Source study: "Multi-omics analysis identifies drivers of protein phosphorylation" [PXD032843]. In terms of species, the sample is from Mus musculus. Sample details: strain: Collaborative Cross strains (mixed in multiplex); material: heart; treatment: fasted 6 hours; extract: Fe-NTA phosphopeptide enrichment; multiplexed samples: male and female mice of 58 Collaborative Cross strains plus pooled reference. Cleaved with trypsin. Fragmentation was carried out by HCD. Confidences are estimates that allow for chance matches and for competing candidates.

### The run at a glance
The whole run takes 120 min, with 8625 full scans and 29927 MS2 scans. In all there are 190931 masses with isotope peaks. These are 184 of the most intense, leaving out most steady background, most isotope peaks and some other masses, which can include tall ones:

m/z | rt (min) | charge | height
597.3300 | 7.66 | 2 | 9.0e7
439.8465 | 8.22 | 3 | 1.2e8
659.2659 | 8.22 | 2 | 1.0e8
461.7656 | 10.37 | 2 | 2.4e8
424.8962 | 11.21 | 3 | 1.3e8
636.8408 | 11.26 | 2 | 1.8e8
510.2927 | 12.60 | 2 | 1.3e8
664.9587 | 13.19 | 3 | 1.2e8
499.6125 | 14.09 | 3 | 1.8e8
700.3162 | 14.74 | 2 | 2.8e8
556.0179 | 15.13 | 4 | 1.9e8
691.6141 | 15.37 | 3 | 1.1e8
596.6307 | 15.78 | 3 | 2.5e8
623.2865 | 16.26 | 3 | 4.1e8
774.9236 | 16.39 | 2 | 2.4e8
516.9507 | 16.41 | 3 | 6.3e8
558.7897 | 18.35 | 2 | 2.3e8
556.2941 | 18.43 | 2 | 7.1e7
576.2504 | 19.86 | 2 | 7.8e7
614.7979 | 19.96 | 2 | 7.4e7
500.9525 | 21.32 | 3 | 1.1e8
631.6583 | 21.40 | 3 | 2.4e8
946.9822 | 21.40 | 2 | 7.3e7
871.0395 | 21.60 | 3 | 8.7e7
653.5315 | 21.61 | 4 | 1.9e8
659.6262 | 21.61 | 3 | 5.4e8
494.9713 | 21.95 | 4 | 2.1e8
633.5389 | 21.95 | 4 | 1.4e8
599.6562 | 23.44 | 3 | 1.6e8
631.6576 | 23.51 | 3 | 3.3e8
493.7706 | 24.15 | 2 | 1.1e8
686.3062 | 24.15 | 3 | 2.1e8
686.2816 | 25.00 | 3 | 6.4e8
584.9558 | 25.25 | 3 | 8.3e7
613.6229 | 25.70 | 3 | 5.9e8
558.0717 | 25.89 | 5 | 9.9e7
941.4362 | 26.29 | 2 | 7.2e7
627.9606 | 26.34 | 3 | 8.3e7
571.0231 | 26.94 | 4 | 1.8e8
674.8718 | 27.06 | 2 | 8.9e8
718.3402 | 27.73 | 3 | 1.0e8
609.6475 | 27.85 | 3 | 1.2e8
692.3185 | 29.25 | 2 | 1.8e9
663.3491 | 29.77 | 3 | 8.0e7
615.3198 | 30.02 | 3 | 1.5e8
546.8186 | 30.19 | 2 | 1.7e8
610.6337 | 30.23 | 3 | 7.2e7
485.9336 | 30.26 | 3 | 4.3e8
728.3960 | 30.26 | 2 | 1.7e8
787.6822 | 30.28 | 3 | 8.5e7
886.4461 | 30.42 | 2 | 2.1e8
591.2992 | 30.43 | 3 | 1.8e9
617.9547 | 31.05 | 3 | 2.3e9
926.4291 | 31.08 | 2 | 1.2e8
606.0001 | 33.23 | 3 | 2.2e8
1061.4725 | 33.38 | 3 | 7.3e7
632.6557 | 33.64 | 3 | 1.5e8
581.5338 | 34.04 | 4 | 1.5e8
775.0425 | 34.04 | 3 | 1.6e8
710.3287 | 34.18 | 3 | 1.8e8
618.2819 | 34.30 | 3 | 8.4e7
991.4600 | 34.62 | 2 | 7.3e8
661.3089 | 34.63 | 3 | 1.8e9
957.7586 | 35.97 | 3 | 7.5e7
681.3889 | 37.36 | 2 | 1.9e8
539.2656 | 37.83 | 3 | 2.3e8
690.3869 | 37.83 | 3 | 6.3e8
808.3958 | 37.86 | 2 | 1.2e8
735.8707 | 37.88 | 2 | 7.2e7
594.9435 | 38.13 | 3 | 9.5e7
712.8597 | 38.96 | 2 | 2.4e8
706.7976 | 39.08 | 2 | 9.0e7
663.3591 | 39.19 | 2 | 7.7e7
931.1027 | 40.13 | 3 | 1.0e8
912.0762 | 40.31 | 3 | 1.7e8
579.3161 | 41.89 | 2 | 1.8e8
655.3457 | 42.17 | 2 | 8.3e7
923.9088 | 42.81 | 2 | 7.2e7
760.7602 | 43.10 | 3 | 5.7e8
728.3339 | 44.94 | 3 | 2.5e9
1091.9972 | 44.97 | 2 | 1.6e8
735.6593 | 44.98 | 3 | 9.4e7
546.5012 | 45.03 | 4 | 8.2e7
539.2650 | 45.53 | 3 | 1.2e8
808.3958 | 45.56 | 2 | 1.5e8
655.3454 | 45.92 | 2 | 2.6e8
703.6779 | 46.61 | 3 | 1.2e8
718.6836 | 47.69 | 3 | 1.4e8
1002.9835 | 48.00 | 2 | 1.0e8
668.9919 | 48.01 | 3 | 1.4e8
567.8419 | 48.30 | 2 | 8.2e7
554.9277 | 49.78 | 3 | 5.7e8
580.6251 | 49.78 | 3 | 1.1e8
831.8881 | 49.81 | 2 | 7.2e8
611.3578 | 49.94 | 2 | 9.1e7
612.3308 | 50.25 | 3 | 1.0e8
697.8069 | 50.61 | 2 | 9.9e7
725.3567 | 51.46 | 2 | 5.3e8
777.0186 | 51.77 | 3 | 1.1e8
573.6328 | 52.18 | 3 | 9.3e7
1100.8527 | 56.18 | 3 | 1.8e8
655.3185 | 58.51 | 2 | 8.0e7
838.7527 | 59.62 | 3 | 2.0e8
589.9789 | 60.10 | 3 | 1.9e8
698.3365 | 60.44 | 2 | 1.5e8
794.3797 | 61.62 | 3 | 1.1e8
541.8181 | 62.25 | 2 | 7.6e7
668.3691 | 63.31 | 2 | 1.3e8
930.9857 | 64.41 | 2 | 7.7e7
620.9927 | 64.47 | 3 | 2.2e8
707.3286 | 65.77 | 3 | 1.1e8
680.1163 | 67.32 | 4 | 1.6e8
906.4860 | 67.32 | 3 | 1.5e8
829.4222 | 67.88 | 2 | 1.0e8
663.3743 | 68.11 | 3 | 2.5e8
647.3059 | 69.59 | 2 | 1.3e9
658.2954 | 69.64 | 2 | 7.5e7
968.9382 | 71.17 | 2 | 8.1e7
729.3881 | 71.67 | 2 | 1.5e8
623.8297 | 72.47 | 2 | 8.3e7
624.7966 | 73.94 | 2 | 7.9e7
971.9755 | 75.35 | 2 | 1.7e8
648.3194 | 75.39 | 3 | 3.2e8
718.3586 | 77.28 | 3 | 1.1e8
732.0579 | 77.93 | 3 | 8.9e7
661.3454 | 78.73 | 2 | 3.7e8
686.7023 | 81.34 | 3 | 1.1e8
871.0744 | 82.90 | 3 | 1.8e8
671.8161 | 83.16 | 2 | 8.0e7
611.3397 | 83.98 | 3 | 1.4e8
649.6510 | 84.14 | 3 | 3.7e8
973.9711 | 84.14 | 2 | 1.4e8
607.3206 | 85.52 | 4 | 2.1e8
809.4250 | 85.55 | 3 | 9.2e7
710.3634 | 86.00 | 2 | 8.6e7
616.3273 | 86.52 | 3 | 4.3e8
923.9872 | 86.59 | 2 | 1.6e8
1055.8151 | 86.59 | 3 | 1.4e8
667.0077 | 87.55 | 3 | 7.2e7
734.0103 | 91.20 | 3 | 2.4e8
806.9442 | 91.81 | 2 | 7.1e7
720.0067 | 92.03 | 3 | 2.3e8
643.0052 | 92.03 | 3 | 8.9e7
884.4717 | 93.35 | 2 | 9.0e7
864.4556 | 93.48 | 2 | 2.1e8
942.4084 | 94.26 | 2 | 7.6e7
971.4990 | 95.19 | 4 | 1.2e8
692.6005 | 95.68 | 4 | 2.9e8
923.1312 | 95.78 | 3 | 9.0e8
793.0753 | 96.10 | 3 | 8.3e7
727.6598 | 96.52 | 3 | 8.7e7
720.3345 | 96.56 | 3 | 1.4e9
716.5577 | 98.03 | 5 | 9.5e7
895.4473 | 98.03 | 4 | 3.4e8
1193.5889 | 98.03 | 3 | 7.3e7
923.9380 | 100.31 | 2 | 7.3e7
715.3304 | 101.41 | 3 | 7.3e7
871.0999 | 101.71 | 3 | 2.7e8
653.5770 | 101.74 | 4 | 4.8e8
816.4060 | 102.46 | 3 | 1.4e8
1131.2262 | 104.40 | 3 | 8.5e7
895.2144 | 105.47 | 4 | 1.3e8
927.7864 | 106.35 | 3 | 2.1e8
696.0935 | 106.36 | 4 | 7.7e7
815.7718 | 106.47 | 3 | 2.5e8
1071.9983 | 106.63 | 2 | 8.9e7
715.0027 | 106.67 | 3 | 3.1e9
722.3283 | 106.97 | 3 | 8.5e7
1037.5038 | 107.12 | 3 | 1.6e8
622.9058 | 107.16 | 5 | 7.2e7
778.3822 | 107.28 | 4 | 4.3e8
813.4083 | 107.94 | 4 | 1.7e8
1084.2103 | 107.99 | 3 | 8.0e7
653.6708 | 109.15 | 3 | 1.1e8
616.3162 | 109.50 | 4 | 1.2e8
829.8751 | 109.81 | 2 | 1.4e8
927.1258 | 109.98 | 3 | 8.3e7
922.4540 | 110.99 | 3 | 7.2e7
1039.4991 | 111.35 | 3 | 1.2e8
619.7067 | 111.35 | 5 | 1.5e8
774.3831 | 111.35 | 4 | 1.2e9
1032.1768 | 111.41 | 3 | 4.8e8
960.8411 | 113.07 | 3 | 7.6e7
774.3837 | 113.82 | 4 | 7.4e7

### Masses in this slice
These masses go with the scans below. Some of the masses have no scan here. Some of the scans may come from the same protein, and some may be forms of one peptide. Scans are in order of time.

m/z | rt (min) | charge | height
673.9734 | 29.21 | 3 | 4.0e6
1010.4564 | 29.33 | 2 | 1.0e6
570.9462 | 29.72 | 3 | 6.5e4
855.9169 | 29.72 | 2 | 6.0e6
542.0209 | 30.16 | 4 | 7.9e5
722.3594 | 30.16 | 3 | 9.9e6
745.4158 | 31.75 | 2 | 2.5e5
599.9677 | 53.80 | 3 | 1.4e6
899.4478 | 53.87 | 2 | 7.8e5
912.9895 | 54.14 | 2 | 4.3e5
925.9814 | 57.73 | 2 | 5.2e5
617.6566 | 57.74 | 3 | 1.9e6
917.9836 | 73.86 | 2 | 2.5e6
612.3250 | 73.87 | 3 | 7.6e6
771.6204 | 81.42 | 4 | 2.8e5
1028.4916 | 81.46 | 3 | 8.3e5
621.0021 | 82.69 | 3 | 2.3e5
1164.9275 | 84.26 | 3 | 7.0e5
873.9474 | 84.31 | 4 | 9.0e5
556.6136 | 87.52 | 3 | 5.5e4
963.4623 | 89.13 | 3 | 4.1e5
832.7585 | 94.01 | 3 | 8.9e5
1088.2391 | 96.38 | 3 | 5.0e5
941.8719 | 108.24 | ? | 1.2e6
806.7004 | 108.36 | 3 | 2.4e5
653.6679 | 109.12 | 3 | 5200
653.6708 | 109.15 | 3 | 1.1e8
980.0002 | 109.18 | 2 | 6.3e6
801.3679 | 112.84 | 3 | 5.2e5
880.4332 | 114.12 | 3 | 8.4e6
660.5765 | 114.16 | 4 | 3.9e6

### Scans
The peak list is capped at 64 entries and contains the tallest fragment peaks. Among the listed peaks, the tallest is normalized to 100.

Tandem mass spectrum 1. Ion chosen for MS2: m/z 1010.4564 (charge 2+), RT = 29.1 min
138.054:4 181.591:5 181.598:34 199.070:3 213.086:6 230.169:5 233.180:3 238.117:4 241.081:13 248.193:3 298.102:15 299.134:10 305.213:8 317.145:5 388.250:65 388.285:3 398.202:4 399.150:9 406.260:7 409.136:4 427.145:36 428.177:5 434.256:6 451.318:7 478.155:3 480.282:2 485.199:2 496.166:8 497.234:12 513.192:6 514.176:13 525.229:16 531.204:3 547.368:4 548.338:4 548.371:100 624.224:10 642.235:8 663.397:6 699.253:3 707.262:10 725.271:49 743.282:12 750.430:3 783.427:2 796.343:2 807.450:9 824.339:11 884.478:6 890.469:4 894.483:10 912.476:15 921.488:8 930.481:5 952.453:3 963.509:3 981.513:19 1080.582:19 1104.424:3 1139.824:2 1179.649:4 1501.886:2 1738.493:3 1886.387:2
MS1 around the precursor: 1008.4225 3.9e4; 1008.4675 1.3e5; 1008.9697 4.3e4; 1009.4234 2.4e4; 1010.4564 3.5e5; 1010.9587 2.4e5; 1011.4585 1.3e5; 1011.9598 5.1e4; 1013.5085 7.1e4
Fragment assignments: y1 at 451.318, y2 at 548.371, y3 at 663.397, y4 at 750.430, y5 at 807.450, y6 at 894.483, y7 at 981.513, y8 at 1080.582, y9 at 1179.649, y7-H2O at 963.509, b2-H3PO4 at 241.081, b3-H3PO4 at 298.102, b4-H3PO4 at 427.145, b5-H3PO4 at 514.176, b6-H3PO4 at 642.235, b7-H3PO4 at 743.282, internal-DP at 213.086, internal-SQT-H2O at 299.134, internal-SQT at 317.145, tag ion at 305.213
Ranking:
* [+42.0106]-S[+79.9663]EGESQTVVSSGSDPK[+304.2071] - 0.99
Source protein: Nuclear receptor-binding protein (Nrbp1, Q99J45)

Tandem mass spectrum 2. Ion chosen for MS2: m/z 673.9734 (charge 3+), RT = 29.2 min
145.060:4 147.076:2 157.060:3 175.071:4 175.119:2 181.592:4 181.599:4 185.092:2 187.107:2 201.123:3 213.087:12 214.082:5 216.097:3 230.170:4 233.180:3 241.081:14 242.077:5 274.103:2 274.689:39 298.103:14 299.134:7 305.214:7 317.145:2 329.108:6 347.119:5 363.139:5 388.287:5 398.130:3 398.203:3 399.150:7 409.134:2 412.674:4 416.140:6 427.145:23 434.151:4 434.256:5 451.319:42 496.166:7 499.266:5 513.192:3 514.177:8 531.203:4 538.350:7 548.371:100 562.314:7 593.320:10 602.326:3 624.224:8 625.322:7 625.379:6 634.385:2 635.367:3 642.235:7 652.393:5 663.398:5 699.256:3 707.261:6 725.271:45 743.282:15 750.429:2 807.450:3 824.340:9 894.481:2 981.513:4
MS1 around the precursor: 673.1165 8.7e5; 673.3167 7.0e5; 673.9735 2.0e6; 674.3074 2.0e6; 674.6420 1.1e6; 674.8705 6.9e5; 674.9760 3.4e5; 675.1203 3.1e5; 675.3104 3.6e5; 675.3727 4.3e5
Same neutral mass as scan 1, in a different charge state and at about the same time. Shared peaks include scan 1's y1, y2, y3, y4, y5, y6 and y7.
Fragment assignments: y1 at 451.319, y2 at 548.371, y2++ at 274.689, y3 at 663.398, y4 at 750.429, y5 at 807.450, y6 at 894.481, y7 at 981.513, b2-H3PO4 at 241.081, b3-H3PO4 at 298.103, b4-H3PO4 at 427.145, b5-H3PO4 at 514.177, b6-H3PO4 at 642.235, b7-H3PO4 at 743.282, internal-SG at 145.060, internal-SS-CO at 147.076, internal-SS-H2O at 157.060, internal-SS at 175.071, internal-DP-CO at 185.092, internal-VS at 187.107, internal-TV at 201.123, internal-DP at 213.087, internal-SQ at 216.097, internal-GES at 274.103, internal-SQT-H2O at 299.134, internal-SQT at 317.145, internal-SGSD at 347.119, tag ion at 305.214
Ranking:
* [+42.0106]-S[+79.9663]EGESQTVVSSGSDPK[+304.2071] - 0.99
Source protein: Nuclear receptor-binding protein (Nrbp1, Q99J45)

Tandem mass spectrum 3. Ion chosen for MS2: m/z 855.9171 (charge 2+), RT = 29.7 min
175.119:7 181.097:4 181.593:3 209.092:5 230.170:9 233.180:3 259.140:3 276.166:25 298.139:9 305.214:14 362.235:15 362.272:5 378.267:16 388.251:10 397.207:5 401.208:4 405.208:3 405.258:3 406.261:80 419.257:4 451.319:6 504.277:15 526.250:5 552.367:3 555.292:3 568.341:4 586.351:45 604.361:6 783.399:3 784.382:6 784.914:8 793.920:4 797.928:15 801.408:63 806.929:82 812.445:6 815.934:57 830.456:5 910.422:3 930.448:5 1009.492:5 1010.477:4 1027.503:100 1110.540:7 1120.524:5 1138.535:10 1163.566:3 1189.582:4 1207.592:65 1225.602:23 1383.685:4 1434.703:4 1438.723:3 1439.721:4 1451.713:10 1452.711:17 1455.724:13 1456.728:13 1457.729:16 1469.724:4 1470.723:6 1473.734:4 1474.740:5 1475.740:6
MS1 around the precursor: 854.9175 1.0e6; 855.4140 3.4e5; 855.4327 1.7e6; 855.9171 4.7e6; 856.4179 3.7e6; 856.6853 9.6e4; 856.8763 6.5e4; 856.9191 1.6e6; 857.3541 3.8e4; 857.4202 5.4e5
Fragment assignments: y1 at 175.119, y2 at 276.166, y3 at 405.208, y4 at 504.277, y7 at 801.408, y7++ at 401.208, y8 at 930.448, y9 at 1027.503, b1 at 406.261, b5 at 910.422, y2-NH3 at 259.140, y7-H2O at 783.399, y7-NH3 at 784.382, y9-H2O at 1009.492, y9-NH3 at 1010.477, y10-H3PO4 at 1110.540, y11-H3PO4 at 1207.592, b3-H3PO4 at 586.351, b5-H3PO4 at 812.445, b11-H3PO4 at 1438.723, a1 at 378.267, precursor-H3PO4++ at 806.929, internal-EPA at 298.139, internal-PAEV at 397.207, internal-PAEVE at 526.250, tag ion at 305.214, b11-H3PO4 iso1 at 1439.721
Ranking:
* [+304.2071]-TPT[+79.9663]PEPAEVETR - 0.99
Source protein: Nuclear receptor-binding protein (Nrbp1, Q99J45)

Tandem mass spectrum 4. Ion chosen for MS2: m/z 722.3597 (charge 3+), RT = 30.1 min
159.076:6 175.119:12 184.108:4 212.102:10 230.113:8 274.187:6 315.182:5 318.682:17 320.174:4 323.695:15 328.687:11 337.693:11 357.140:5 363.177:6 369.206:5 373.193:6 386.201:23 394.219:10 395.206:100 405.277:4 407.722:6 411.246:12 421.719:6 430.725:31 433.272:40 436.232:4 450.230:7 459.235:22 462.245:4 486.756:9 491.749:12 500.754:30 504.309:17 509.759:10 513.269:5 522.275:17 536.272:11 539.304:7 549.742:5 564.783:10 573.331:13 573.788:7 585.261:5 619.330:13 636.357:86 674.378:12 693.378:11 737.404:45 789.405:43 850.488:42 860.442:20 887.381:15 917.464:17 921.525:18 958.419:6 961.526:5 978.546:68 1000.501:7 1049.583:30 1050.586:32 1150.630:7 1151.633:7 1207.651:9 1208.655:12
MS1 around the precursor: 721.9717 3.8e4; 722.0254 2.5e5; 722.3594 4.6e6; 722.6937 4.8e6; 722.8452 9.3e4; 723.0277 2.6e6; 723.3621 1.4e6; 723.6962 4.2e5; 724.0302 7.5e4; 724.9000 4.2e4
Fragment assignments: y1 at 175.119, y2 at 274.187, y3 at 411.246, y4 at 539.304, y5 at 636.357, y5++ at 318.682, y6 at 737.404, y6++ at 369.206, y7 at 850.488, y8 at 921.525, y9 at 978.546, y10 at 1049.583, y11 at 1150.630, y12 at 1207.651, b1 at 433.272, b2 at 504.309, b5 at 887.381, b6 at 958.419, y3-NH3 at 394.219, y4-NH3 at 522.275, y5-NH3 at 619.330, y9-NH3 at 961.526, b3-H3PO4 at 573.331, b4-H3PO4 at 674.378, b5-H3PO4 at 789.405, b6-H3PO4 at 860.442, b7-H3PO4 at 917.464, a1 at 405.277, internal-GT at 159.076, internal-AGT-H2O at 212.102, internal-AGT at 230.113, internal-PQH at 363.177, internal-PQHV at 462.245, y10 iso1 at 1050.586, y11 iso1 at 1151.633, y12 iso1 at 1208.655
Ranking:
* [+304.2071]-QAS[+79.9663]TDAGTAGALTPQHVR - 0.90
* [+304.2071]-QAST[+79.9663]DAGTAGALTPQHVR - 0.05
These differ only in where the modification sits.
Source protein: Transcriptional coactivator YAP1 (Yap1, P46938)

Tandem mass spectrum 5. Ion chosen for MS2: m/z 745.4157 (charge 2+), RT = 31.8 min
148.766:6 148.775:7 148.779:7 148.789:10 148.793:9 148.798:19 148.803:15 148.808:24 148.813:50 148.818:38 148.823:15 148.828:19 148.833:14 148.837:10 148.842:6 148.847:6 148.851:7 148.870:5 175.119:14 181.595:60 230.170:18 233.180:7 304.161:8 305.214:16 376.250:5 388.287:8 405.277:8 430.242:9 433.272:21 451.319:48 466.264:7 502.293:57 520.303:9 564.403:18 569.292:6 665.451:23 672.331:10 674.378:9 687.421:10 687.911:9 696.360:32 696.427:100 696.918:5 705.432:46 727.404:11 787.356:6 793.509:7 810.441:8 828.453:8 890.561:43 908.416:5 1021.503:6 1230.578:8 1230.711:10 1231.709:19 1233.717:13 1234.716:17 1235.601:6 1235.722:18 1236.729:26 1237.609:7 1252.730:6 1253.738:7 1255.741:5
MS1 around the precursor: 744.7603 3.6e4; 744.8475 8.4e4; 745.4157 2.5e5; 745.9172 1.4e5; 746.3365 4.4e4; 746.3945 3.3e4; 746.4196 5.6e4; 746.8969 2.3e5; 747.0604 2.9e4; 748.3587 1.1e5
Fragment assignments: y1 at 451.319, y2 at 564.403, y3 at 665.451, y4 at 793.509, y5 at 890.561, b1 at 433.272, b2-H3PO4 at 502.293, b4-H3PO4 at 727.404, b5-H3PO4 at 828.453, b5-H2O at 908.416, b6-H2O at 1021.503, a1 at 405.277, precursor-H3PO4++ at 696.427, tag ion at 305.214
Ranking:
* [+304.2071]-QS[+79.9663]PQTLK[+304.2071] - 0.99
Source protein: Serine/threonine-protein kinase VRK3 (Vrk3, Q8K3G5)

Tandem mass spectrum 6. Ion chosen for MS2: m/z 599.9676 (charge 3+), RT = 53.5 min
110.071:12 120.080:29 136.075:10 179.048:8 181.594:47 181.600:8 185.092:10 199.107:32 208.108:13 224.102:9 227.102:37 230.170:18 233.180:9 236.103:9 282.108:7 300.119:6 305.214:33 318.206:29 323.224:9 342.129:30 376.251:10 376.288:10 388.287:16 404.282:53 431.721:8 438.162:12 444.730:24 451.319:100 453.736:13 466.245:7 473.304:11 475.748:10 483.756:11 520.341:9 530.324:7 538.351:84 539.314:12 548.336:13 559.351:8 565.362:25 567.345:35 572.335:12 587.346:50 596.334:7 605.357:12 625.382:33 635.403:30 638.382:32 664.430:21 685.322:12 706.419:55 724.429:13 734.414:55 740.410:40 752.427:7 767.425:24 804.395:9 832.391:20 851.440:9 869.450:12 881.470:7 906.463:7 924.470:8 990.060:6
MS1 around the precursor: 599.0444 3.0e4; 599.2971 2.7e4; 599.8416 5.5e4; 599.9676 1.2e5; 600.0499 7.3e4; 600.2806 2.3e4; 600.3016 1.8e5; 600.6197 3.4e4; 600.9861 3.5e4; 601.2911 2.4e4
Fragment assignments: y1 at 451.319, y2 at 538.351, y3 at 625.382, y4 at 740.410, y5 at 869.450, y6++ at 483.756, b1 at 404.282, b4 at 685.322, b5 at 832.391, y2-H2O at 520.341, y5-H2O at 851.440, b2-H3PO4 at 473.304, b3-H3PO4 at 530.324, b4-H3PO4 at 587.346, b5-H3PO4 at 734.414, a1 at 376.288, a5 at 804.395, internal-PE-CO at 199.107, internal-PE at 227.102, internal-PED at 342.129, imm. F at 120.080, tag ion at 305.214
Ranking:
* [+304.2071]-VS[+79.9663]GGFPEDSSK[+304.2071] - 0.99
Source protein: Syntaxin-7 (Stx7, O70439)

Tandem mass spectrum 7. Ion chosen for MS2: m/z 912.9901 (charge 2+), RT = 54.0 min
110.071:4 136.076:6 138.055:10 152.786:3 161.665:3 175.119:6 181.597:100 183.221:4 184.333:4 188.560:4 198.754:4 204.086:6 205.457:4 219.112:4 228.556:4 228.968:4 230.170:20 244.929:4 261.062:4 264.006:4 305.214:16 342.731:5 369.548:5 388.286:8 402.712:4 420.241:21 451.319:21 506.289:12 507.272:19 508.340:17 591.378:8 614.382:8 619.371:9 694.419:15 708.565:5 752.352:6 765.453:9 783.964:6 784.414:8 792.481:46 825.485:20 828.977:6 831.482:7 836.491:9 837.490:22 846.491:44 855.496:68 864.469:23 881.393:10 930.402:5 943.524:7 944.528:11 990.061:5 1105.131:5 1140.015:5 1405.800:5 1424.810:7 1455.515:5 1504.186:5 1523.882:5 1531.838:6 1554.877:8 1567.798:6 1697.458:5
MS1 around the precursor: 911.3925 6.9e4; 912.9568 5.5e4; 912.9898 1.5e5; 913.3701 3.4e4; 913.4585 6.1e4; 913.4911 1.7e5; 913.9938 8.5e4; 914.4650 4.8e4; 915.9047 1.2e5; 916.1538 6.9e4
Fragment assignments: -
Ranking: no reliable match

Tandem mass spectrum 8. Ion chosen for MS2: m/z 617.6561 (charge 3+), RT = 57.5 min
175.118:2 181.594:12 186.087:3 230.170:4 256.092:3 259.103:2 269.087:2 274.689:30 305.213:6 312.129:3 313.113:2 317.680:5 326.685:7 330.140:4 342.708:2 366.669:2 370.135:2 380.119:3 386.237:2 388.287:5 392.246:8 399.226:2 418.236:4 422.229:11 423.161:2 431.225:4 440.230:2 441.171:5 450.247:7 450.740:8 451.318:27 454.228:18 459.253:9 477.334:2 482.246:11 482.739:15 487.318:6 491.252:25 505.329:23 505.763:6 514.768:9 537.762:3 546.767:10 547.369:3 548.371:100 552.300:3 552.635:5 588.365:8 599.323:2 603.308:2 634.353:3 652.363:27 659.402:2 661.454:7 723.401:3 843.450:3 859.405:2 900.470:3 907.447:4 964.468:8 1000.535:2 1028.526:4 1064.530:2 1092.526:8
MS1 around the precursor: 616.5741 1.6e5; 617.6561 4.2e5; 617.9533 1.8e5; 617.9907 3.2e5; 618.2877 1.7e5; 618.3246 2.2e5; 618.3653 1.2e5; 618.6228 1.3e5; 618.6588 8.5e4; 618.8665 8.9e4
Fragment assignments: y1 at 451.318, y2 at 548.371, y2++ at 274.689, y3 at 661.454, b1 at 392.246, b2 at 505.329, b3 at 652.363, b4 at 723.401, b2-H2O at 487.318, b3-CH4SO at 588.365, b3-H2O at 634.353, b4-CH4SO at 659.402, b6-H3PO4 at 907.447, b7-H3PO4 at 964.468, b8-H3PO4 at 1092.526, a2 at 477.334, internal-GQ at 186.087, tag ion at 305.213
Ranking:
* [+304.2071]-SLM[+15.9949]AS[+79.9663]DGQLPK[+304.2071] - 0.99
Source protein: Sarcospan (Sspn, Q62147)

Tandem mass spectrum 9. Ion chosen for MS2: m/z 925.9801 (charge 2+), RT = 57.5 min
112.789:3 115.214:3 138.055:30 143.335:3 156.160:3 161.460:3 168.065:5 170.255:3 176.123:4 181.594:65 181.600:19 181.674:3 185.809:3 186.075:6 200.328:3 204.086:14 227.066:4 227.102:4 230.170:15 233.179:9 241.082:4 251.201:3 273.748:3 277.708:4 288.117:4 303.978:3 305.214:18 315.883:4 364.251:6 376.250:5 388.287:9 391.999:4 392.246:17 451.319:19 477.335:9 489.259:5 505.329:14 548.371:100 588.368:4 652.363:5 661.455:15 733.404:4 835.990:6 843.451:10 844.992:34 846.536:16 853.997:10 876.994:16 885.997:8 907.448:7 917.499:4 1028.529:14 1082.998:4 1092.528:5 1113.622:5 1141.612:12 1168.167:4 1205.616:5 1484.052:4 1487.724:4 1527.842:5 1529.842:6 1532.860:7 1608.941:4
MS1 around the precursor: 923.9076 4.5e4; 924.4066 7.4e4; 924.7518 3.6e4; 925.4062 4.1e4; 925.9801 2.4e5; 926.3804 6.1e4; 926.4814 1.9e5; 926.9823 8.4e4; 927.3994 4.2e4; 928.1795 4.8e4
Same neutral mass as scan 8, in a different charge state and at about the same time. Recurring here: that scan's b1, b2, b3, y1, y2 and y3.
Fragment assignments: y1 at 451.319, y2 at 548.371, y3 at 661.455, y5 at 846.536, b1 at 392.246, b2 at 505.329, b3 at 652.363, b3-CH4SO at 588.368, b6-H3PO4 at 907.448, b8-H3PO4 at 1092.528, b9-H3PO4 at 1205.616, a1 at 364.251, a2 at 477.335, precursor-H3PO4++ at 876.994, tag ion at 305.214
Ranking:
* [+304.2071]-SLM[+15.9949]AS[+79.9663]DGQLPK[+304.2071] - 0.99
Source protein: Sarcospan (Sspn, Q62147)

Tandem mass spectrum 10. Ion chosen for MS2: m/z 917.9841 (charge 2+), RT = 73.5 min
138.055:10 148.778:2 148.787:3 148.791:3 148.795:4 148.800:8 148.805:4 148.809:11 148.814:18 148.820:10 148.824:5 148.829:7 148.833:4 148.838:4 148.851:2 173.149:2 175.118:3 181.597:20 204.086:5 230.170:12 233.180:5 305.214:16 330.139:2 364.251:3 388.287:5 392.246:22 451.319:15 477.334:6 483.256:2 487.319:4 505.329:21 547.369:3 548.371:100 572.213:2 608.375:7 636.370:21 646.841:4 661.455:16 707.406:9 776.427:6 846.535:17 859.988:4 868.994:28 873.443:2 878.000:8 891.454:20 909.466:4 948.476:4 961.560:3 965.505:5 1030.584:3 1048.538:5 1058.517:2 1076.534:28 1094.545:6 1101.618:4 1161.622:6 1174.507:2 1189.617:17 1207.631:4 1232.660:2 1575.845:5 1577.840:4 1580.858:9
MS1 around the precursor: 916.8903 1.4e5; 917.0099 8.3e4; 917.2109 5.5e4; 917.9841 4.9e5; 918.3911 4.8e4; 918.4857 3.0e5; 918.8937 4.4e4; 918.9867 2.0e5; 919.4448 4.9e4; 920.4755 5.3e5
Compared with scan 9, the neutral mass is about 15.99 Da lighter. The peaks in common include scan 9's b1, b2, y1, y2, y3 and y5. Moved by the same mass: that scan's b3 to 636.370.
Fragment assignments: y1 at 451.319, y2 at 548.371, y3 at 661.455, y5 at 846.535, y6 at 961.560, b1 at 392.246, b2 at 505.329, b3 at 636.370, b4 at 707.406, b8 at 1174.507, y7-H3PO4 at 1030.584, y8-H3PO4 at 1101.618, y9-H3PO4 at 1232.660, b2-H2O at 487.319, b5-H3PO4 at 776.427, b6-H3PO4 at 891.454, b7-H3PO4 at 948.476, b8-H3PO4 at 1076.534, b9-H3PO4 at 1189.617, a1 at 364.251, a2 at 477.334, a3 at 608.375, precursor-H3PO4++ at 868.994, precursor-NH3++ at 909.466, tag ion at 305.214
Ranking:
* [+304.2071]-SLMAS[+79.9663]DGQLPK[+304.2071] - 0.99
Source protein: Sarcospan (Sspn, Q62147)

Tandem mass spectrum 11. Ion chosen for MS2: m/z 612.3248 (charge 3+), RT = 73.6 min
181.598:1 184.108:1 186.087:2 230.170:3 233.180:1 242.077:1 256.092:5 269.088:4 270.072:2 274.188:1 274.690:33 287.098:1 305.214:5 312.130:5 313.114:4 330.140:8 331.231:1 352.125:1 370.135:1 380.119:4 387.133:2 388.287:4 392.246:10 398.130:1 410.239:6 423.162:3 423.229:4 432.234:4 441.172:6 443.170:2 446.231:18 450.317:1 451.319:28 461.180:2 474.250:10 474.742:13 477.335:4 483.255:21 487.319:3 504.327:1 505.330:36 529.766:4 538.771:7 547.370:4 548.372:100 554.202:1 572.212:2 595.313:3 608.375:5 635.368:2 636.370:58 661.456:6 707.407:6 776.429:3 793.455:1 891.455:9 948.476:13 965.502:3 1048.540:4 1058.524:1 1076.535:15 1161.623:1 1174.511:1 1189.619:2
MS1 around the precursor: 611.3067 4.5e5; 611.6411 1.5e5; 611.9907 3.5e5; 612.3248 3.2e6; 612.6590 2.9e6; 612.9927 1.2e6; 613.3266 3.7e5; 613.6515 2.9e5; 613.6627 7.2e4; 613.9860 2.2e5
The same neutral mass as scan 10, at another charge and at about the same time. Shared peaks include scan 10's b1, b2, b3, b4, b8, y1, y2 and y3.
Fragment assignments: y1 at 451.319, y2 at 548.372, y2++ at 274.690, y3 at 661.456, y3++ at 331.231, b1 at 392.246, b2 at 505.330, b3 at 636.370, b4 at 707.407, b8 at 1174.511, b2-H2O at 487.319, b5-H3PO4 at 776.429, b6-H3PO4 at 891.455, b7-H3PO4 at 948.476, b8-H3PO4 at 1076.535, b9-H3PO4 at 1189.619, a2 at 477.335, a3 at 608.375, internal-GQ at 186.087, tag ion at 305.214
Ranking:
* [+304.2071]-SLMAS[+79.9663]DGQLPK[+304.2071] - 0.99
Source protein: Sarcospan (Sspn, Q62147)

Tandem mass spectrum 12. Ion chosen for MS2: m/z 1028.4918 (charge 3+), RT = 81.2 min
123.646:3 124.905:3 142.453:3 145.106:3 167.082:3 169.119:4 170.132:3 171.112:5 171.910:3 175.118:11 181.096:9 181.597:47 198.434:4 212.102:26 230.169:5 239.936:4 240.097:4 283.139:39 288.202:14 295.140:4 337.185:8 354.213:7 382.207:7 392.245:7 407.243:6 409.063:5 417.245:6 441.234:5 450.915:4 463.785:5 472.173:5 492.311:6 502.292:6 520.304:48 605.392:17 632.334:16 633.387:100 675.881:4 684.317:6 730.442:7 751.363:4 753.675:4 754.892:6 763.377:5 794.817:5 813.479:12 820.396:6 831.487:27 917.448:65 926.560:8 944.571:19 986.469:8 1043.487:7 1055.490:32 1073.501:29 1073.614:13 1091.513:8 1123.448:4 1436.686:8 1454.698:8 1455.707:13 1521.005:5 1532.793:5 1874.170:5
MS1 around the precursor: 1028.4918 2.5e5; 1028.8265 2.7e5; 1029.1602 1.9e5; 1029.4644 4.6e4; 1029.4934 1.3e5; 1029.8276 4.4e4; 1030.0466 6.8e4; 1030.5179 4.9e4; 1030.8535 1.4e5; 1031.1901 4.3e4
Fragment assignments: y1 at 175.118, y2 at 288.202, y3 at 417.245, y5 at 632.334, y6 at 763.377, y7 at 820.396, y8 at 917.448, b1 at 392.245, b2 at 520.304, b3 at 633.387, b4 at 730.442, b5 at 831.487, b6 at 944.571, b7 at 1073.614, y9-H3PO4 at 986.469, y10-H3PO4 at 1073.501, y14-H3PO4 at 1454.698, b2-H2O at 502.292, b5-H2O at 813.479, b6-H2O at 926.560, a2 at 492.311, a3 at 605.392, internal-AV at 171.112, internal-PN at 212.102, internal-PNA at 283.139, internal-PNAV at 382.207, internal-PTLE at 441.234, internal-PTLEQD at 684.317, y14-H3PO4 iso1 at 1455.707
Ranking:
* [+304.2071]-SQLPTLEQDGGTPNAVSS[+79.9663]PGMSQELR - 0.90
* [+304.2071]-SQLPTLEQDGGT[+79.9663]PNAVSSPGMSQELR - 0.05
These differ only in where the modification sits.
Source protein: Transcriptional coactivator YAP1 (Yap1, P46938)

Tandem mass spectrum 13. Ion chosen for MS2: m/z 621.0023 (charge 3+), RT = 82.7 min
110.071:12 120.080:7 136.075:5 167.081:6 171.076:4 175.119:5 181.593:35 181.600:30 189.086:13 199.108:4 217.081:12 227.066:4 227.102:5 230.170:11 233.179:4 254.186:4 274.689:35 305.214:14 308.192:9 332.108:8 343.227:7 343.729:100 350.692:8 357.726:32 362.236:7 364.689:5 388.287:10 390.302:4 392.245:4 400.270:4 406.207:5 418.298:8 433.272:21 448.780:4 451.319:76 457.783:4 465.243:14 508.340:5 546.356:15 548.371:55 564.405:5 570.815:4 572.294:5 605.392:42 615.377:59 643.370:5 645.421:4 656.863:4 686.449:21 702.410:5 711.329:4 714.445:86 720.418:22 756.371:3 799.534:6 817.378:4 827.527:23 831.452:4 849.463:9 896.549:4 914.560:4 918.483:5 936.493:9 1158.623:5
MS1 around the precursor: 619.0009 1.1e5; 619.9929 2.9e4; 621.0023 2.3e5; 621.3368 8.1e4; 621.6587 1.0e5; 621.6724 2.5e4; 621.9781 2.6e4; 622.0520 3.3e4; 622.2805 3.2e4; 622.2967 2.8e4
Fragment assignments: y1 at 451.319, y2 at 548.371, y2++ at 274.689, y3 at 605.392, y4 at 720.418, y5 at 849.463, y6 at 936.493, b1 at 362.236, b2 at 433.272, b3 at 546.356, y4-H2O at 702.410, y5-H2O at 831.452, y6-H2O at 918.483, b4-H3PO4 at 615.377, b5-H3PO4 at 714.445, b6-H3PO4 at 827.527, b7-H3PO4 at 914.560, b9-H3PO4 at 1158.623, internal-SE-CO at 189.086, internal-SE at 217.081, internal-SED at 332.108, tag ion at 305.214
Ranking:
* [+304.2071]-GALS[+79.9663]VISEDGPK[+304.2071] - 0.99
Source protein: FHF complex subunit HOOK interacting protein 2A (Fhip2a, Q8CDM8)

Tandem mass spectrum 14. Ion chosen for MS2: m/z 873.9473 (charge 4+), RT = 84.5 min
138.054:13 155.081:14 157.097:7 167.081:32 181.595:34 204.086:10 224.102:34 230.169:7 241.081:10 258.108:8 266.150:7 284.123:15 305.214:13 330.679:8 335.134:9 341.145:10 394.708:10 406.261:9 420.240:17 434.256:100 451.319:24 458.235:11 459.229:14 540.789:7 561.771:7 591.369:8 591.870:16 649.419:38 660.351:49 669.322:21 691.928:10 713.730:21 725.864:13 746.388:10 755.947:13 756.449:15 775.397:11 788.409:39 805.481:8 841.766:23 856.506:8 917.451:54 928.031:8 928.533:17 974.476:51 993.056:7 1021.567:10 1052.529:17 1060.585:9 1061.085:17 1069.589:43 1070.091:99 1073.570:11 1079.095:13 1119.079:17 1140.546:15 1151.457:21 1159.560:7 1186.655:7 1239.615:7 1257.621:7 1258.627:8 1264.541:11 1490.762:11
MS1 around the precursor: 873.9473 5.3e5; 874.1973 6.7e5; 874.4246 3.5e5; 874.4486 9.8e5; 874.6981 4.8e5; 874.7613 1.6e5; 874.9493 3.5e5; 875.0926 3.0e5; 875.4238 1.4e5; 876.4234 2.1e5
Fragment assignments: y1 at 451.319, y3 at 649.419, b1 at 434.256, b3 at 660.351, b4 at 788.409, b5 at 917.451, b6 at 974.476, b9 at 1257.621, y8-H3PO4++ at 591.369, y11-H3PO4++ at 755.947, y12-H3PO4++ at 805.481, y15-H3PO4++ at 928.031, y18-H3PO4++ at 1069.589, b8-H2O at 1140.546, b9-H2O at 1239.615, a1 at 406.261, internal-EGP at 284.123, internal-PGEG at 341.145, tag ion at 305.214, y11-H3PO4++ iso1 at 756.449, y18-H3PO4++ iso1 at 1070.091, b9 iso1 at 1258.627
Ranking:
* [+304.2071]-EPEQEGPSVPGEGSTVESLPRPLS[+79.9663]PTK[+304.2071] - 0.85
Source protein: Apoptosis-stimulating of p53 protein 1 (Ppp1r13b, Q62415)

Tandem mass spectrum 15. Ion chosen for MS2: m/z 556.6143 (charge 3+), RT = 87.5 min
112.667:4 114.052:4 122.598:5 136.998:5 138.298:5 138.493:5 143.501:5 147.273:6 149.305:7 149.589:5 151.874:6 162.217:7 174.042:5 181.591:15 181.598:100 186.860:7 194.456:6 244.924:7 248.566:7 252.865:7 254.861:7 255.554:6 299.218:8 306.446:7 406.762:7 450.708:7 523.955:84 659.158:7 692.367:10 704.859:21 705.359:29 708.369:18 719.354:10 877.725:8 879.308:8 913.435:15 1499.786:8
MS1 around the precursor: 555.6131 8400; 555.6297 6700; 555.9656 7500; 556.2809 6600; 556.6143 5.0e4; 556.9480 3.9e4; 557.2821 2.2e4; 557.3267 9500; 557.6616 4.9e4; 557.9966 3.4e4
Fragment assignments: -
Ranking: not identified

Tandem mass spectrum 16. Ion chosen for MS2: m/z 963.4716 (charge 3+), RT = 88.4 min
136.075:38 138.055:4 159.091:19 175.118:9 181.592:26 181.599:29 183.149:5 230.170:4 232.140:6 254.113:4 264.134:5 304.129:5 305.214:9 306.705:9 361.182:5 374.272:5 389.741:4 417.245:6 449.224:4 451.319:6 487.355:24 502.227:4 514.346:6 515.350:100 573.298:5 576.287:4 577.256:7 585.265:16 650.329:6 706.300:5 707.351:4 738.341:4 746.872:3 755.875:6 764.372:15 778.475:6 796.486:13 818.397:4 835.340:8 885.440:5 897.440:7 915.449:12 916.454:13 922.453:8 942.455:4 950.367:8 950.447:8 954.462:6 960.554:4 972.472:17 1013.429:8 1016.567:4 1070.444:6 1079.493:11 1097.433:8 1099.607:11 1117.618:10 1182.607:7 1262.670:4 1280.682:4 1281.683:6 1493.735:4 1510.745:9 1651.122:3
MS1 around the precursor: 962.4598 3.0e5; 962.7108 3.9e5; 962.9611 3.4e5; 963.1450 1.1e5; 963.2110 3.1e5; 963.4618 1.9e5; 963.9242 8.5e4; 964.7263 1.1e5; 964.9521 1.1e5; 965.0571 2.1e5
Fragment assignments: y1 at 175.118, y3 at 417.245, y9 at 1013.429, y10 at 1070.444, b2 at 515.350, b5 at 796.486, b7 at 1016.567, b8 at 1117.618, b9 at 1280.682, y5-H3PO4 at 573.298, y8-H3PO4 at 818.397, y9-H3PO4 at 915.449, y10-H3PO4 at 972.472, y12-H3PO4 at 1182.607, y15-H3PO4++ at 707.351, y16-H3PO4 at 1510.745, y16-H3PO4++ at 755.875, b5-H2O at 778.475, b8-H2O at 1099.607, b9-H2O at 1262.670, a1 at 374.272, a2 at 487.355, internal-PPSYG at 502.227, imm. Y at 136.075, tag ion at 305.214, y9-H3PO4 iso1 at 916.454, b9 iso1 at 1281.683
Ranking:
* [+304.2071]-PLPPSYGTYPSSGPLGPGSTSS[+79.9663]LER - 0.55
* [+304.2071]-PLPPSYGTYPSSGPLGPGSTS[+79.9663]SLER - 0.35
* [+304.2071]-PLPPSYGTYPSSGPLGPGS[+79.9663]TSSLER - 0.05
These differ only in where the modification sits.
Source protein: Apoptosis-stimulating of p53 protein 1 (Ppp1r13b, Q62415)

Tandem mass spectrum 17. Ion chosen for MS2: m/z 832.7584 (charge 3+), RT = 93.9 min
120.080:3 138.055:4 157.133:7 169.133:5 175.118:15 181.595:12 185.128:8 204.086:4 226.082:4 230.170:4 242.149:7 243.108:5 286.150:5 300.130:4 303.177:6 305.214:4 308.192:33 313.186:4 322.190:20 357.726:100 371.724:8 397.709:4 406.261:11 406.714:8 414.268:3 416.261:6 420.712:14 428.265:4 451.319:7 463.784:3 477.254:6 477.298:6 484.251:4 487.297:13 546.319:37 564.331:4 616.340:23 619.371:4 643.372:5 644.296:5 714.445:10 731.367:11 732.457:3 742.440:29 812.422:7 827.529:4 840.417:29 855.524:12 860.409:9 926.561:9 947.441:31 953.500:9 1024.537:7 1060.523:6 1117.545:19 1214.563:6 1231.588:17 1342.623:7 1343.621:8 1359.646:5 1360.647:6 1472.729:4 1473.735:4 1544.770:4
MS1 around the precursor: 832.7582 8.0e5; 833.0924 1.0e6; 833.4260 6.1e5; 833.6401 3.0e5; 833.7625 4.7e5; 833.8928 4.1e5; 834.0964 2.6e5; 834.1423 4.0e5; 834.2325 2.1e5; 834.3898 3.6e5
Fragment assignments: y1 at 175.118, y2 at 303.177, y3 at 416.261, y4 at 487.297, y5 at 616.340, y6 at 731.367, y7 at 860.409, y8 at 947.441, y9 at 1060.523, y10 at 1117.545, y11 at 1231.588, y12 at 1359.646, y13 at 1472.729, b1 at 406.261, b2 at 477.298, b3 at 644.296, b5 at 840.417, b6 at 953.500, b7 at 1024.537, y2-NH3 at 286.150, y11-NH3 at 1214.563, y12-NH3 at 1342.623, b3-H3PO4 at 546.319, b4-H3PO4 at 643.372, b5-H3PO4 at 742.440, b6-H3PO4 at 855.524, b7-H3PO4 at 926.561, a5 at 812.422, internal-IA-CO at 157.133, internal-IA at 185.128, internal-LQ at 242.149, internal-QN at 243.108, internal-QNG at 300.130, internal-ALQ at 313.186, tag ion at 305.214, y12-NH3 iso1 at 1343.621, y12 iso1 at 1360.647, y13 iso1 at 1473.735
Ranking:
* [+304.2071]-TAS[+79.9663]PVIALQNGLSEDEALQR - 0.99
Source protein: AN1-type zinc finger protein 2B (Zfand2b, Q91X58)

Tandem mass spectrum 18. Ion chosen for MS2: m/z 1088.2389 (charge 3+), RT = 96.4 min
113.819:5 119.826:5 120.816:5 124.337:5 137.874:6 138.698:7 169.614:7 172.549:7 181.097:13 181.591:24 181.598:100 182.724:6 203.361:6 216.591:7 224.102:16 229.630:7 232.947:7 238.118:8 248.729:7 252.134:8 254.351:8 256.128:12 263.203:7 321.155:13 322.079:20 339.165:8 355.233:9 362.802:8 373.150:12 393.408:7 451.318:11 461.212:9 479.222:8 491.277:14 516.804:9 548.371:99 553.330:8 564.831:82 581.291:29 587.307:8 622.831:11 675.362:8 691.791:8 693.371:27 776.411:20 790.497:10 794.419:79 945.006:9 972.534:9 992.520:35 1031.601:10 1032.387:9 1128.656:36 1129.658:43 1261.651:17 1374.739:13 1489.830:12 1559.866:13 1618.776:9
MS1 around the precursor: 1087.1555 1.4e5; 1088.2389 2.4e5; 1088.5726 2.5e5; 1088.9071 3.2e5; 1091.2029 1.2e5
Fragment assignments: y1 at 451.318, y2 at 548.371, y4 at 790.497, y7 at 1031.601, y8 at 1128.656, y8++ at 564.831, b2 at 491.277, b4 at 693.371, b5 at 794.419, b7 at 992.520, b10 at 1261.651, b11 at 1374.739, b4-H2O at 675.362, b5-H2O at 776.411, internal-PAS-H2O at 238.118, internal-PPG at 252.134, internal-PAS at 256.128, internal-PGS[+79.9663] at 322.079, internal-SPPG at 339.165, internal-PPGSLE at 581.291, y8 iso1 at 1129.658
Ranking:
* [+304.2071]-ADTTTPTPTAILAPGS[+79.9663]PASPPGSLEPK[+304.2071] - 0.60
* [+304.2071]-ADTTTPTPTAILAPGSPAS[+79.9663]PPGSLEPK[+304.2071] - 0.30
These differ only in where the modification sits.
Source protein: Bromodomain-containing protein 2 (Brd2, Q7JJ13)

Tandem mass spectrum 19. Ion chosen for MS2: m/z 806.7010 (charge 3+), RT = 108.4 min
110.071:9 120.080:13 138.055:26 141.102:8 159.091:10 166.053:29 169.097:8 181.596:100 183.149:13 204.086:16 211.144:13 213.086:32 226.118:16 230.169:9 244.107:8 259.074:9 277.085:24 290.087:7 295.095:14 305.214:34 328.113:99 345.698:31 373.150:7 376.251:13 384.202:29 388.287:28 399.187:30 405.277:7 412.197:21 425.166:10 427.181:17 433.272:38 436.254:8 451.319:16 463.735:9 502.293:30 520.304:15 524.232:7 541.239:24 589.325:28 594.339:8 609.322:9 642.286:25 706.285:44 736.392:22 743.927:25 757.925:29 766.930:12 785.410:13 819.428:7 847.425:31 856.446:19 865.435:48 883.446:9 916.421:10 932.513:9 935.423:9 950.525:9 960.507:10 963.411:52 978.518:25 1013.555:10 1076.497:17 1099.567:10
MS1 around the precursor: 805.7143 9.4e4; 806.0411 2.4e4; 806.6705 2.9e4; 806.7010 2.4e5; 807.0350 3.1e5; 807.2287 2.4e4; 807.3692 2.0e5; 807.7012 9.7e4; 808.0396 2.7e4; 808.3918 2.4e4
Fragment assignments: y1 at 166.053, y2 at 295.095, y6 at 706.285, y8 at 916.421, b1 at 433.272, b2 at 520.304, b5 at 963.411, b6 at 1076.497, y2-H2O at 277.085, y6-CH4SO at 642.286, b2-H2O at 502.293, b3-H3PO4 at 589.325, b4-H3PO4 at 736.392, b5-H3PO4 at 865.435, b6-H3PO4 at 978.518, a1 at 405.277, a5 at 935.423, internal-PAG at 226.118, internal-PDD at 328.113, internal-GWE at 373.150, internal-PAGW at 412.197, internal-PDDV at 427.181, internal-PLPAG at 436.254, internal-PDDVP at 524.232, internal-PAGWE at 541.239, imm. F at 120.080, imm. W at 159.091, tag ion at 305.214
Ranking:
* [+304.2071]-QSS[+79.9663]FEIPDDVPLPAGWEM[+15.9949] - 0.90
* [+304.2071]-QS[+79.9663]SFEIPDDVPLPAGWEM[+15.9949] - 0.05
These differ only in where the modification sits.
Source protein: Transcriptional coactivator YAP1 (Yap1, P46938)

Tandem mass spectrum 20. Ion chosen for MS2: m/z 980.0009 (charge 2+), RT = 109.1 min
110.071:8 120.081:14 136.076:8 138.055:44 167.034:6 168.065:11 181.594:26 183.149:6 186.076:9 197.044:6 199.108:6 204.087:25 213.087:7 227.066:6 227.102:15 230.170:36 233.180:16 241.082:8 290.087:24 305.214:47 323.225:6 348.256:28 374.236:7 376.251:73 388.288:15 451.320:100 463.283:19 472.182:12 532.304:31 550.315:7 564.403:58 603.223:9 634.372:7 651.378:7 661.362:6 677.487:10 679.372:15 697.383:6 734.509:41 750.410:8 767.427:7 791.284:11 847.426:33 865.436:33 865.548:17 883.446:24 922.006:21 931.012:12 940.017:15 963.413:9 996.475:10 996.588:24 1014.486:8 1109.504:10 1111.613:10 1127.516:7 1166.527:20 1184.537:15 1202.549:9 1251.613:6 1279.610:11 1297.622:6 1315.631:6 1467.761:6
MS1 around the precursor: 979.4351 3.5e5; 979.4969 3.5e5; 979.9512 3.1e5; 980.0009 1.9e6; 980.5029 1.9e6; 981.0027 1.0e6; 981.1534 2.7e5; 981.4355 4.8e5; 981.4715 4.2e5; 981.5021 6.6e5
Fragment assignments: y1 at 451.320, y2 at 564.403, y3 at 677.487, y4 at 734.509, y5 at 865.548, y6 at 996.588, y7 at 1111.613, b1 at 376.251, b2 at 463.283, b6 at 963.413, b3-H3PO4 at 532.304, b4-H3PO4 at 679.372, b5-H3PO4 at 750.410, b6-H3PO4 at 865.436, b7-H3PO4 at 996.475, b8-H3PO4 at 1127.516, b9-H3PO4 at 1184.537, b10-H3PO4 at 1297.622, a1 at 348.256, precursor-H3PO4++ at 931.012, imm. F at 120.081, tag ion at 305.214
Ranking:
* [+304.2071]-ASS[+79.9663]FADMMGILK[+304.2071] - 0.99
Source protein: Mitochondrial fission regulator 1-like (Mtfr1l, Q9CWE0)

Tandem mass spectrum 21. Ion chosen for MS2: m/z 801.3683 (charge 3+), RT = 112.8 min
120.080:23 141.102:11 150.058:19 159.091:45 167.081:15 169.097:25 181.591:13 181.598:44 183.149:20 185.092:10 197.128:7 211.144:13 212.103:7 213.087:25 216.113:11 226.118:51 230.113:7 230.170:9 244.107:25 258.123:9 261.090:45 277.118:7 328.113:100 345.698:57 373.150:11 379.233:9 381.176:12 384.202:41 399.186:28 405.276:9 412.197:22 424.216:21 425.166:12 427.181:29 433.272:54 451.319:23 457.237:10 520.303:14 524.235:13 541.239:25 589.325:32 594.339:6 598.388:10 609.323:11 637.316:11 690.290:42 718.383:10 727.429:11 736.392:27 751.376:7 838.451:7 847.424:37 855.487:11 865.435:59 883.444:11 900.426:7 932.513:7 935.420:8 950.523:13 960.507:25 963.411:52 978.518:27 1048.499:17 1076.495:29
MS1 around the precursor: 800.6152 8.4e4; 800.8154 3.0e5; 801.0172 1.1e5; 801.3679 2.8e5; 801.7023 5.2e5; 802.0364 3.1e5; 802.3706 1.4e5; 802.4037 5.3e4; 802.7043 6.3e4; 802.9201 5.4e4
Against scan 19, this peptide measures about 16.00 Da lighter. Recurring here: scan 19's b1, b2, b5 and b6. Shifted by that mass: scan 19's y1 to 150.058, y6 to 690.290, y8 to 900.426.
Fragment assignments: y1 at 150.058, y6 at 690.290, y8 at 900.426, b1 at 433.272, b2 at 520.303, b5 at 963.411, b6 at 1076.495, y2-H2O at 261.090, b3-H3PO4 at 589.325, b4-H3PO4 at 736.392, b5-H3PO4 at 865.435, b6-H3PO4 at 978.518, a1 at 405.276, a5 at 935.420, a6 at 1048.499, internal-PAG at 226.118, internal-PDD at 328.113, internal-GWE at 373.150, internal-PLPA at 379.233, internal-PAGW at 412.197, internal-PDDV at 427.181, internal-PDDVP at 524.235, internal-PAGWE at 541.239, internal-PDDVPL at 637.316, imm. F at 120.080, imm. W at 159.091
Ranking:
* [+304.2071]-QSS[+79.9663]FEIPDDVPLPAGWEM - 0.98
Source protein: Transcriptional coactivator YAP1 (Yap1, P46938)

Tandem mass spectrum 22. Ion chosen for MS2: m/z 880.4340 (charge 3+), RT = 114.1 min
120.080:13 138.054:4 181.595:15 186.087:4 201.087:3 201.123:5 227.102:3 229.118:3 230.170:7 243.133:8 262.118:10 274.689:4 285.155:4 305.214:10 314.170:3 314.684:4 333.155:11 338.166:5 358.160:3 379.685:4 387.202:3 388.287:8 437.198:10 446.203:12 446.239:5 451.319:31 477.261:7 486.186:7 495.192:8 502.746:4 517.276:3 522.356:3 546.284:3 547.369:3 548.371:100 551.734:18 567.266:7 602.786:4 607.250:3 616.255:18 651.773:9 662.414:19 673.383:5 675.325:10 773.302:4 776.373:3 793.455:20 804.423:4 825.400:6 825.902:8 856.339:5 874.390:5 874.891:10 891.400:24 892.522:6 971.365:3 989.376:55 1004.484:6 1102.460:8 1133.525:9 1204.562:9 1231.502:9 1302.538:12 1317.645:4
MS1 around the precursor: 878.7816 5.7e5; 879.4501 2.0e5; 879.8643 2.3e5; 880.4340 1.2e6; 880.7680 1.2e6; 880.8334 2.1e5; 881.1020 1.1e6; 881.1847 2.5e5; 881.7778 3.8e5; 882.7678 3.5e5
Fragment assignments: y1 at 451.319, y2 at 548.371, y2++ at 274.689, y3 at 662.414, y4 at 793.455, y5 at 892.522, b2 at 477.261, b4 at 773.302, b6 at 989.376, b7 at 1102.460, b8 at 1231.502, b9 at 1302.538, b3-H3PO4 at 546.284, b4-H3PO4 at 675.325, b5-H3PO4 at 776.373, b5-H2O at 856.339, b6-H3PO4 at 891.400, b6-H2O at 971.365, b7-H3PO4 at 1004.484, b8-H3PO4 at 1133.525, b9-H3PO4 at 1204.562, b10-H3PO4 at 1317.645, internal-NA at 186.087, internal-EA at 201.087, internal-DL-CO at 201.123, internal-DL at 229.118, internal-LE at 243.133, internal-FN at 262.118, internal-NAV at 285.155, internal-LEA at 314.170, internal-FNA at 333.155, internal-DLE at 358.160, internal-ALFN at 446.239, imm. F at 120.080, tag ion at 305.214
Ranking:
* [+304.2071]-GDS[+79.9663]ETDLEALFNAVMNPK[+304.2071] - 0.99
Source protein: Transcriptional coactivator YAP1 (Yap1, P46938)

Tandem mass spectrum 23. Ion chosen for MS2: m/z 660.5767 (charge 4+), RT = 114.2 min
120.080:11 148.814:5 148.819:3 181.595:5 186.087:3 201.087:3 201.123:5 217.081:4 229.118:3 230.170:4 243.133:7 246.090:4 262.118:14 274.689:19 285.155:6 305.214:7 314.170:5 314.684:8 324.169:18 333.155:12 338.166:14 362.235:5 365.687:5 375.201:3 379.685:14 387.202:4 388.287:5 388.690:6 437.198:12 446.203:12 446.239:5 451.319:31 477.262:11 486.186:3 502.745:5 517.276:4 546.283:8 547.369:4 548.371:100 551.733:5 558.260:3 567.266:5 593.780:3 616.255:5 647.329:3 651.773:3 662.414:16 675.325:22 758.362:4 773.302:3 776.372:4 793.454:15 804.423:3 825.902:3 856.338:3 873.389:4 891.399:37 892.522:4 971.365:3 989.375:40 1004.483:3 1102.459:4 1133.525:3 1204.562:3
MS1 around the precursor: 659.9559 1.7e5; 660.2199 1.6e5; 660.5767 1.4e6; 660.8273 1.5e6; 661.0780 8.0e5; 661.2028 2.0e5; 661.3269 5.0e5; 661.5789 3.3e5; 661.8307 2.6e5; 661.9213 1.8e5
Same neutral mass as scan 22, in a different charge state and at about the same time. The peaks in common include scan 22's b6, b7, y1, y2, y2++, y3, y4 and y5.
Fragment assignments: y1 at 451.319, y2 at 548.371, y2++ at 274.689, y3 at 662.414, y4 at 793.454, y5 at 892.522, b1 at 362.235, b2 at 477.262, b4 at 773.302, b6 at 989.375, b7 at 1102.459, b3-H3PO4 at 546.283, b4-H3PO4 at 675.325, b5-H3PO4 at 776.372, b5-H2O at 856.338, b6-H3PO4 at 891.399, b6-H2O at 971.365, b7-H3PO4 at 1004.483, b8-H3PO4 at 1133.525, b9-H3PO4 at 1204.562, internal-NA at 186.087, internal-EA at 201.087, internal-DL-CO at 201.123, internal-TD at 217.081, internal-DL at 229.118, internal-LE at 243.133, internal-MN at 246.090, internal-FN at 262.118, internal-NAV at 285.155, internal-LEA at 314.170, internal-FNA at 333.155, internal-LFN at 375.201, internal-ALFN at 446.239, imm. F at 120.080, tag ion at 305.214
Ranking:
* [+304.2071]-GDS[+79.9663]ETDLEALFNAVMNPK[+304.2071] - 0.99
Source protein: Transcriptional coactivator YAP1 (Yap1, P46938)

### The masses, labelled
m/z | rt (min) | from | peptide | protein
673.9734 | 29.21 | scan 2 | [+42.0106]-S[+79.9663]EGESQTVVSSGSDPK[+304.2071] | Nrbp1
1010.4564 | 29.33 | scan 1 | [+42.0106]-S[+79.9663]EGESQTVVSSGSDPK[+304.2071] | Nrbp1
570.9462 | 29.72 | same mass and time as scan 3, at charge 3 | [+304.2071]-TPT[+79.9663]PEPAEVETR | Nrbp1
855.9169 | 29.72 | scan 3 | [+304.2071]-TPT[+79.9663]PEPAEVETR | Nrbp1
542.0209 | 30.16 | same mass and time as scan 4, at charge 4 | [+304.2071]-QAS[+79.9663]TDAGTAGALTPQHVR (site uncertain) | Yap1
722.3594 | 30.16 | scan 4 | [+304.2071]-QAS[+79.9663]TDAGTAGALTPQHVR (site uncertain) | Yap1
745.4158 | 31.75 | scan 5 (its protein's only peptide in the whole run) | [+304.2071]-QS[+79.9663]PQTLK[+304.2071] | Vrk3 (rests on one peptide)
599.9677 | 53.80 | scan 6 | [+304.2071]-VS[+79.9663]GGFPEDSSK[+304.2071] | Stx7
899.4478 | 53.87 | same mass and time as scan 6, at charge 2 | [+304.2071]-VS[+79.9663]GGFPEDSSK[+304.2071] | Stx7
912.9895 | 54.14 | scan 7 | unknown | -
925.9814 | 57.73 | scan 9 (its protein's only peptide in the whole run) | [+304.2071]-SLM[+15.9949]AS[+79.9663]DGQLPK[+304.2071] | Sspn (rests on one peptide)
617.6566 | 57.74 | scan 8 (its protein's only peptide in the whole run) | [+304.2071]-SLM[+15.9949]AS[+79.9663]DGQLPK[+304.2071] | Sspn (rests on one peptide)
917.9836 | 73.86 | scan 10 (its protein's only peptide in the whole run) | [+304.2071]-SLMAS[+79.9663]DGQLPK[+304.2071] | Sspn (rests on one peptide)
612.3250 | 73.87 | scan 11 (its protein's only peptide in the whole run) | [+304.2071]-SLMAS[+79.9663]DGQLPK[+304.2071] | Sspn (rests on one peptide)
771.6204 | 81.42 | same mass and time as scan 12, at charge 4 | [+304.2071]-SQLPTLEQDGGTPNAVSS[+79.9663]PGMSQELR (site uncertain) | Yap1
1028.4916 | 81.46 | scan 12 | [+304.2071]-SQLPTLEQDGGTPNAVSS[+79.9663]PGMSQELR (site uncertain) | Yap1
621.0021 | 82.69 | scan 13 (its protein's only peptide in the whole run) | [+304.2071]-GALS[+79.9663]VISEDGPK[+304.2071] | Fhip2a (rests on one peptide)
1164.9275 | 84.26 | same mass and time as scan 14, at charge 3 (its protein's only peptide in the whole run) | [+304.2071]-EPEQEGPSVPGEGSTVESLPRPLS[+79.9663]PTK[+304.2071] | Ppp1r13b (rests on one peptide)
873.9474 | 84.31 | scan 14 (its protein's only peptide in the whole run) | [+304.2071]-EPEQEGPSVPGEGSTVESLPRPLS[+79.9663]PTK[+304.2071] | Ppp1r13b (rests on one peptide)
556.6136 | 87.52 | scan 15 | unknown | -
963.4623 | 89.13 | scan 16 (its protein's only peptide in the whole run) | [+304.2071]-PLPPSYGTYPSSGPLGPGSTSS[+79.9663]LER (site uncertain) | Ppp1r13b (rests on one peptide)
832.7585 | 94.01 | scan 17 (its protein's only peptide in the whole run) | [+304.2071]-TAS[+79.9663]PVIALQNGLSEDEALQR | Zfand2b (rests on one peptide)
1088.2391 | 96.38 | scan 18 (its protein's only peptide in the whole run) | [+304.2071]-ADTTTPTPTAILAPGS[+79.9663]PASPPGSLEPK[+304.2071] (site uncertain) | Brd2 (rests on one peptide)
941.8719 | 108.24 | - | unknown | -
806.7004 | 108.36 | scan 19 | [+304.2071]-QSS[+79.9663]FEIPDDVPLPAGWEM[+15.9949] (site uncertain) | Yap1
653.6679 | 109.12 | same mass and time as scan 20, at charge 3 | [+304.2071]-ASS[+79.9663]FADMMGILK[+304.2071] | Mtfr1l
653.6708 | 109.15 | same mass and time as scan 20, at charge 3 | [+304.2071]-ASS[+79.9663]FADMMGILK[+304.2071] | Mtfr1l
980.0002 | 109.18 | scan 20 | [+304.2071]-ASS[+79.9663]FADMMGILK[+304.2071] | Mtfr1l
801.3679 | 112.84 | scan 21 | [+304.2071]-QSS[+79.9663]FEIPDDVPLPAGWEM | Yap1
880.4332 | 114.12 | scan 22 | [+304.2071]-GDS[+79.9663]ETDLEALFNAVMNPK[+304.2071] | Yap1
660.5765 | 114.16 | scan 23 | [+304.2071]-GDS[+79.9663]ETDLEALFNAVMNPK[+304.2071] | Yap1

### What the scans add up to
- Scans 1, 2 and 3: 2 peptides of Nuclear receptor-binding protein (Nrbp1, Q99J45). These scans cover residues 2-17 and 431-442 of its 535 residues.
- Scans 4, 12, 19, 21, 22 and 23: 4 peptides of Transcriptional coactivator YAP1 (Yap1, P46938). These scans cover residues 44-61, 92-109, 147-164 and 335-360 of its 488 residues.
- Scans 14 and 16: 2 peptides of Apoptosis-stimulating of p53 protein 1 (Ppp1r13b, Q62415). These scans cover residues 455-479 and 646-672 of its 1087 residues.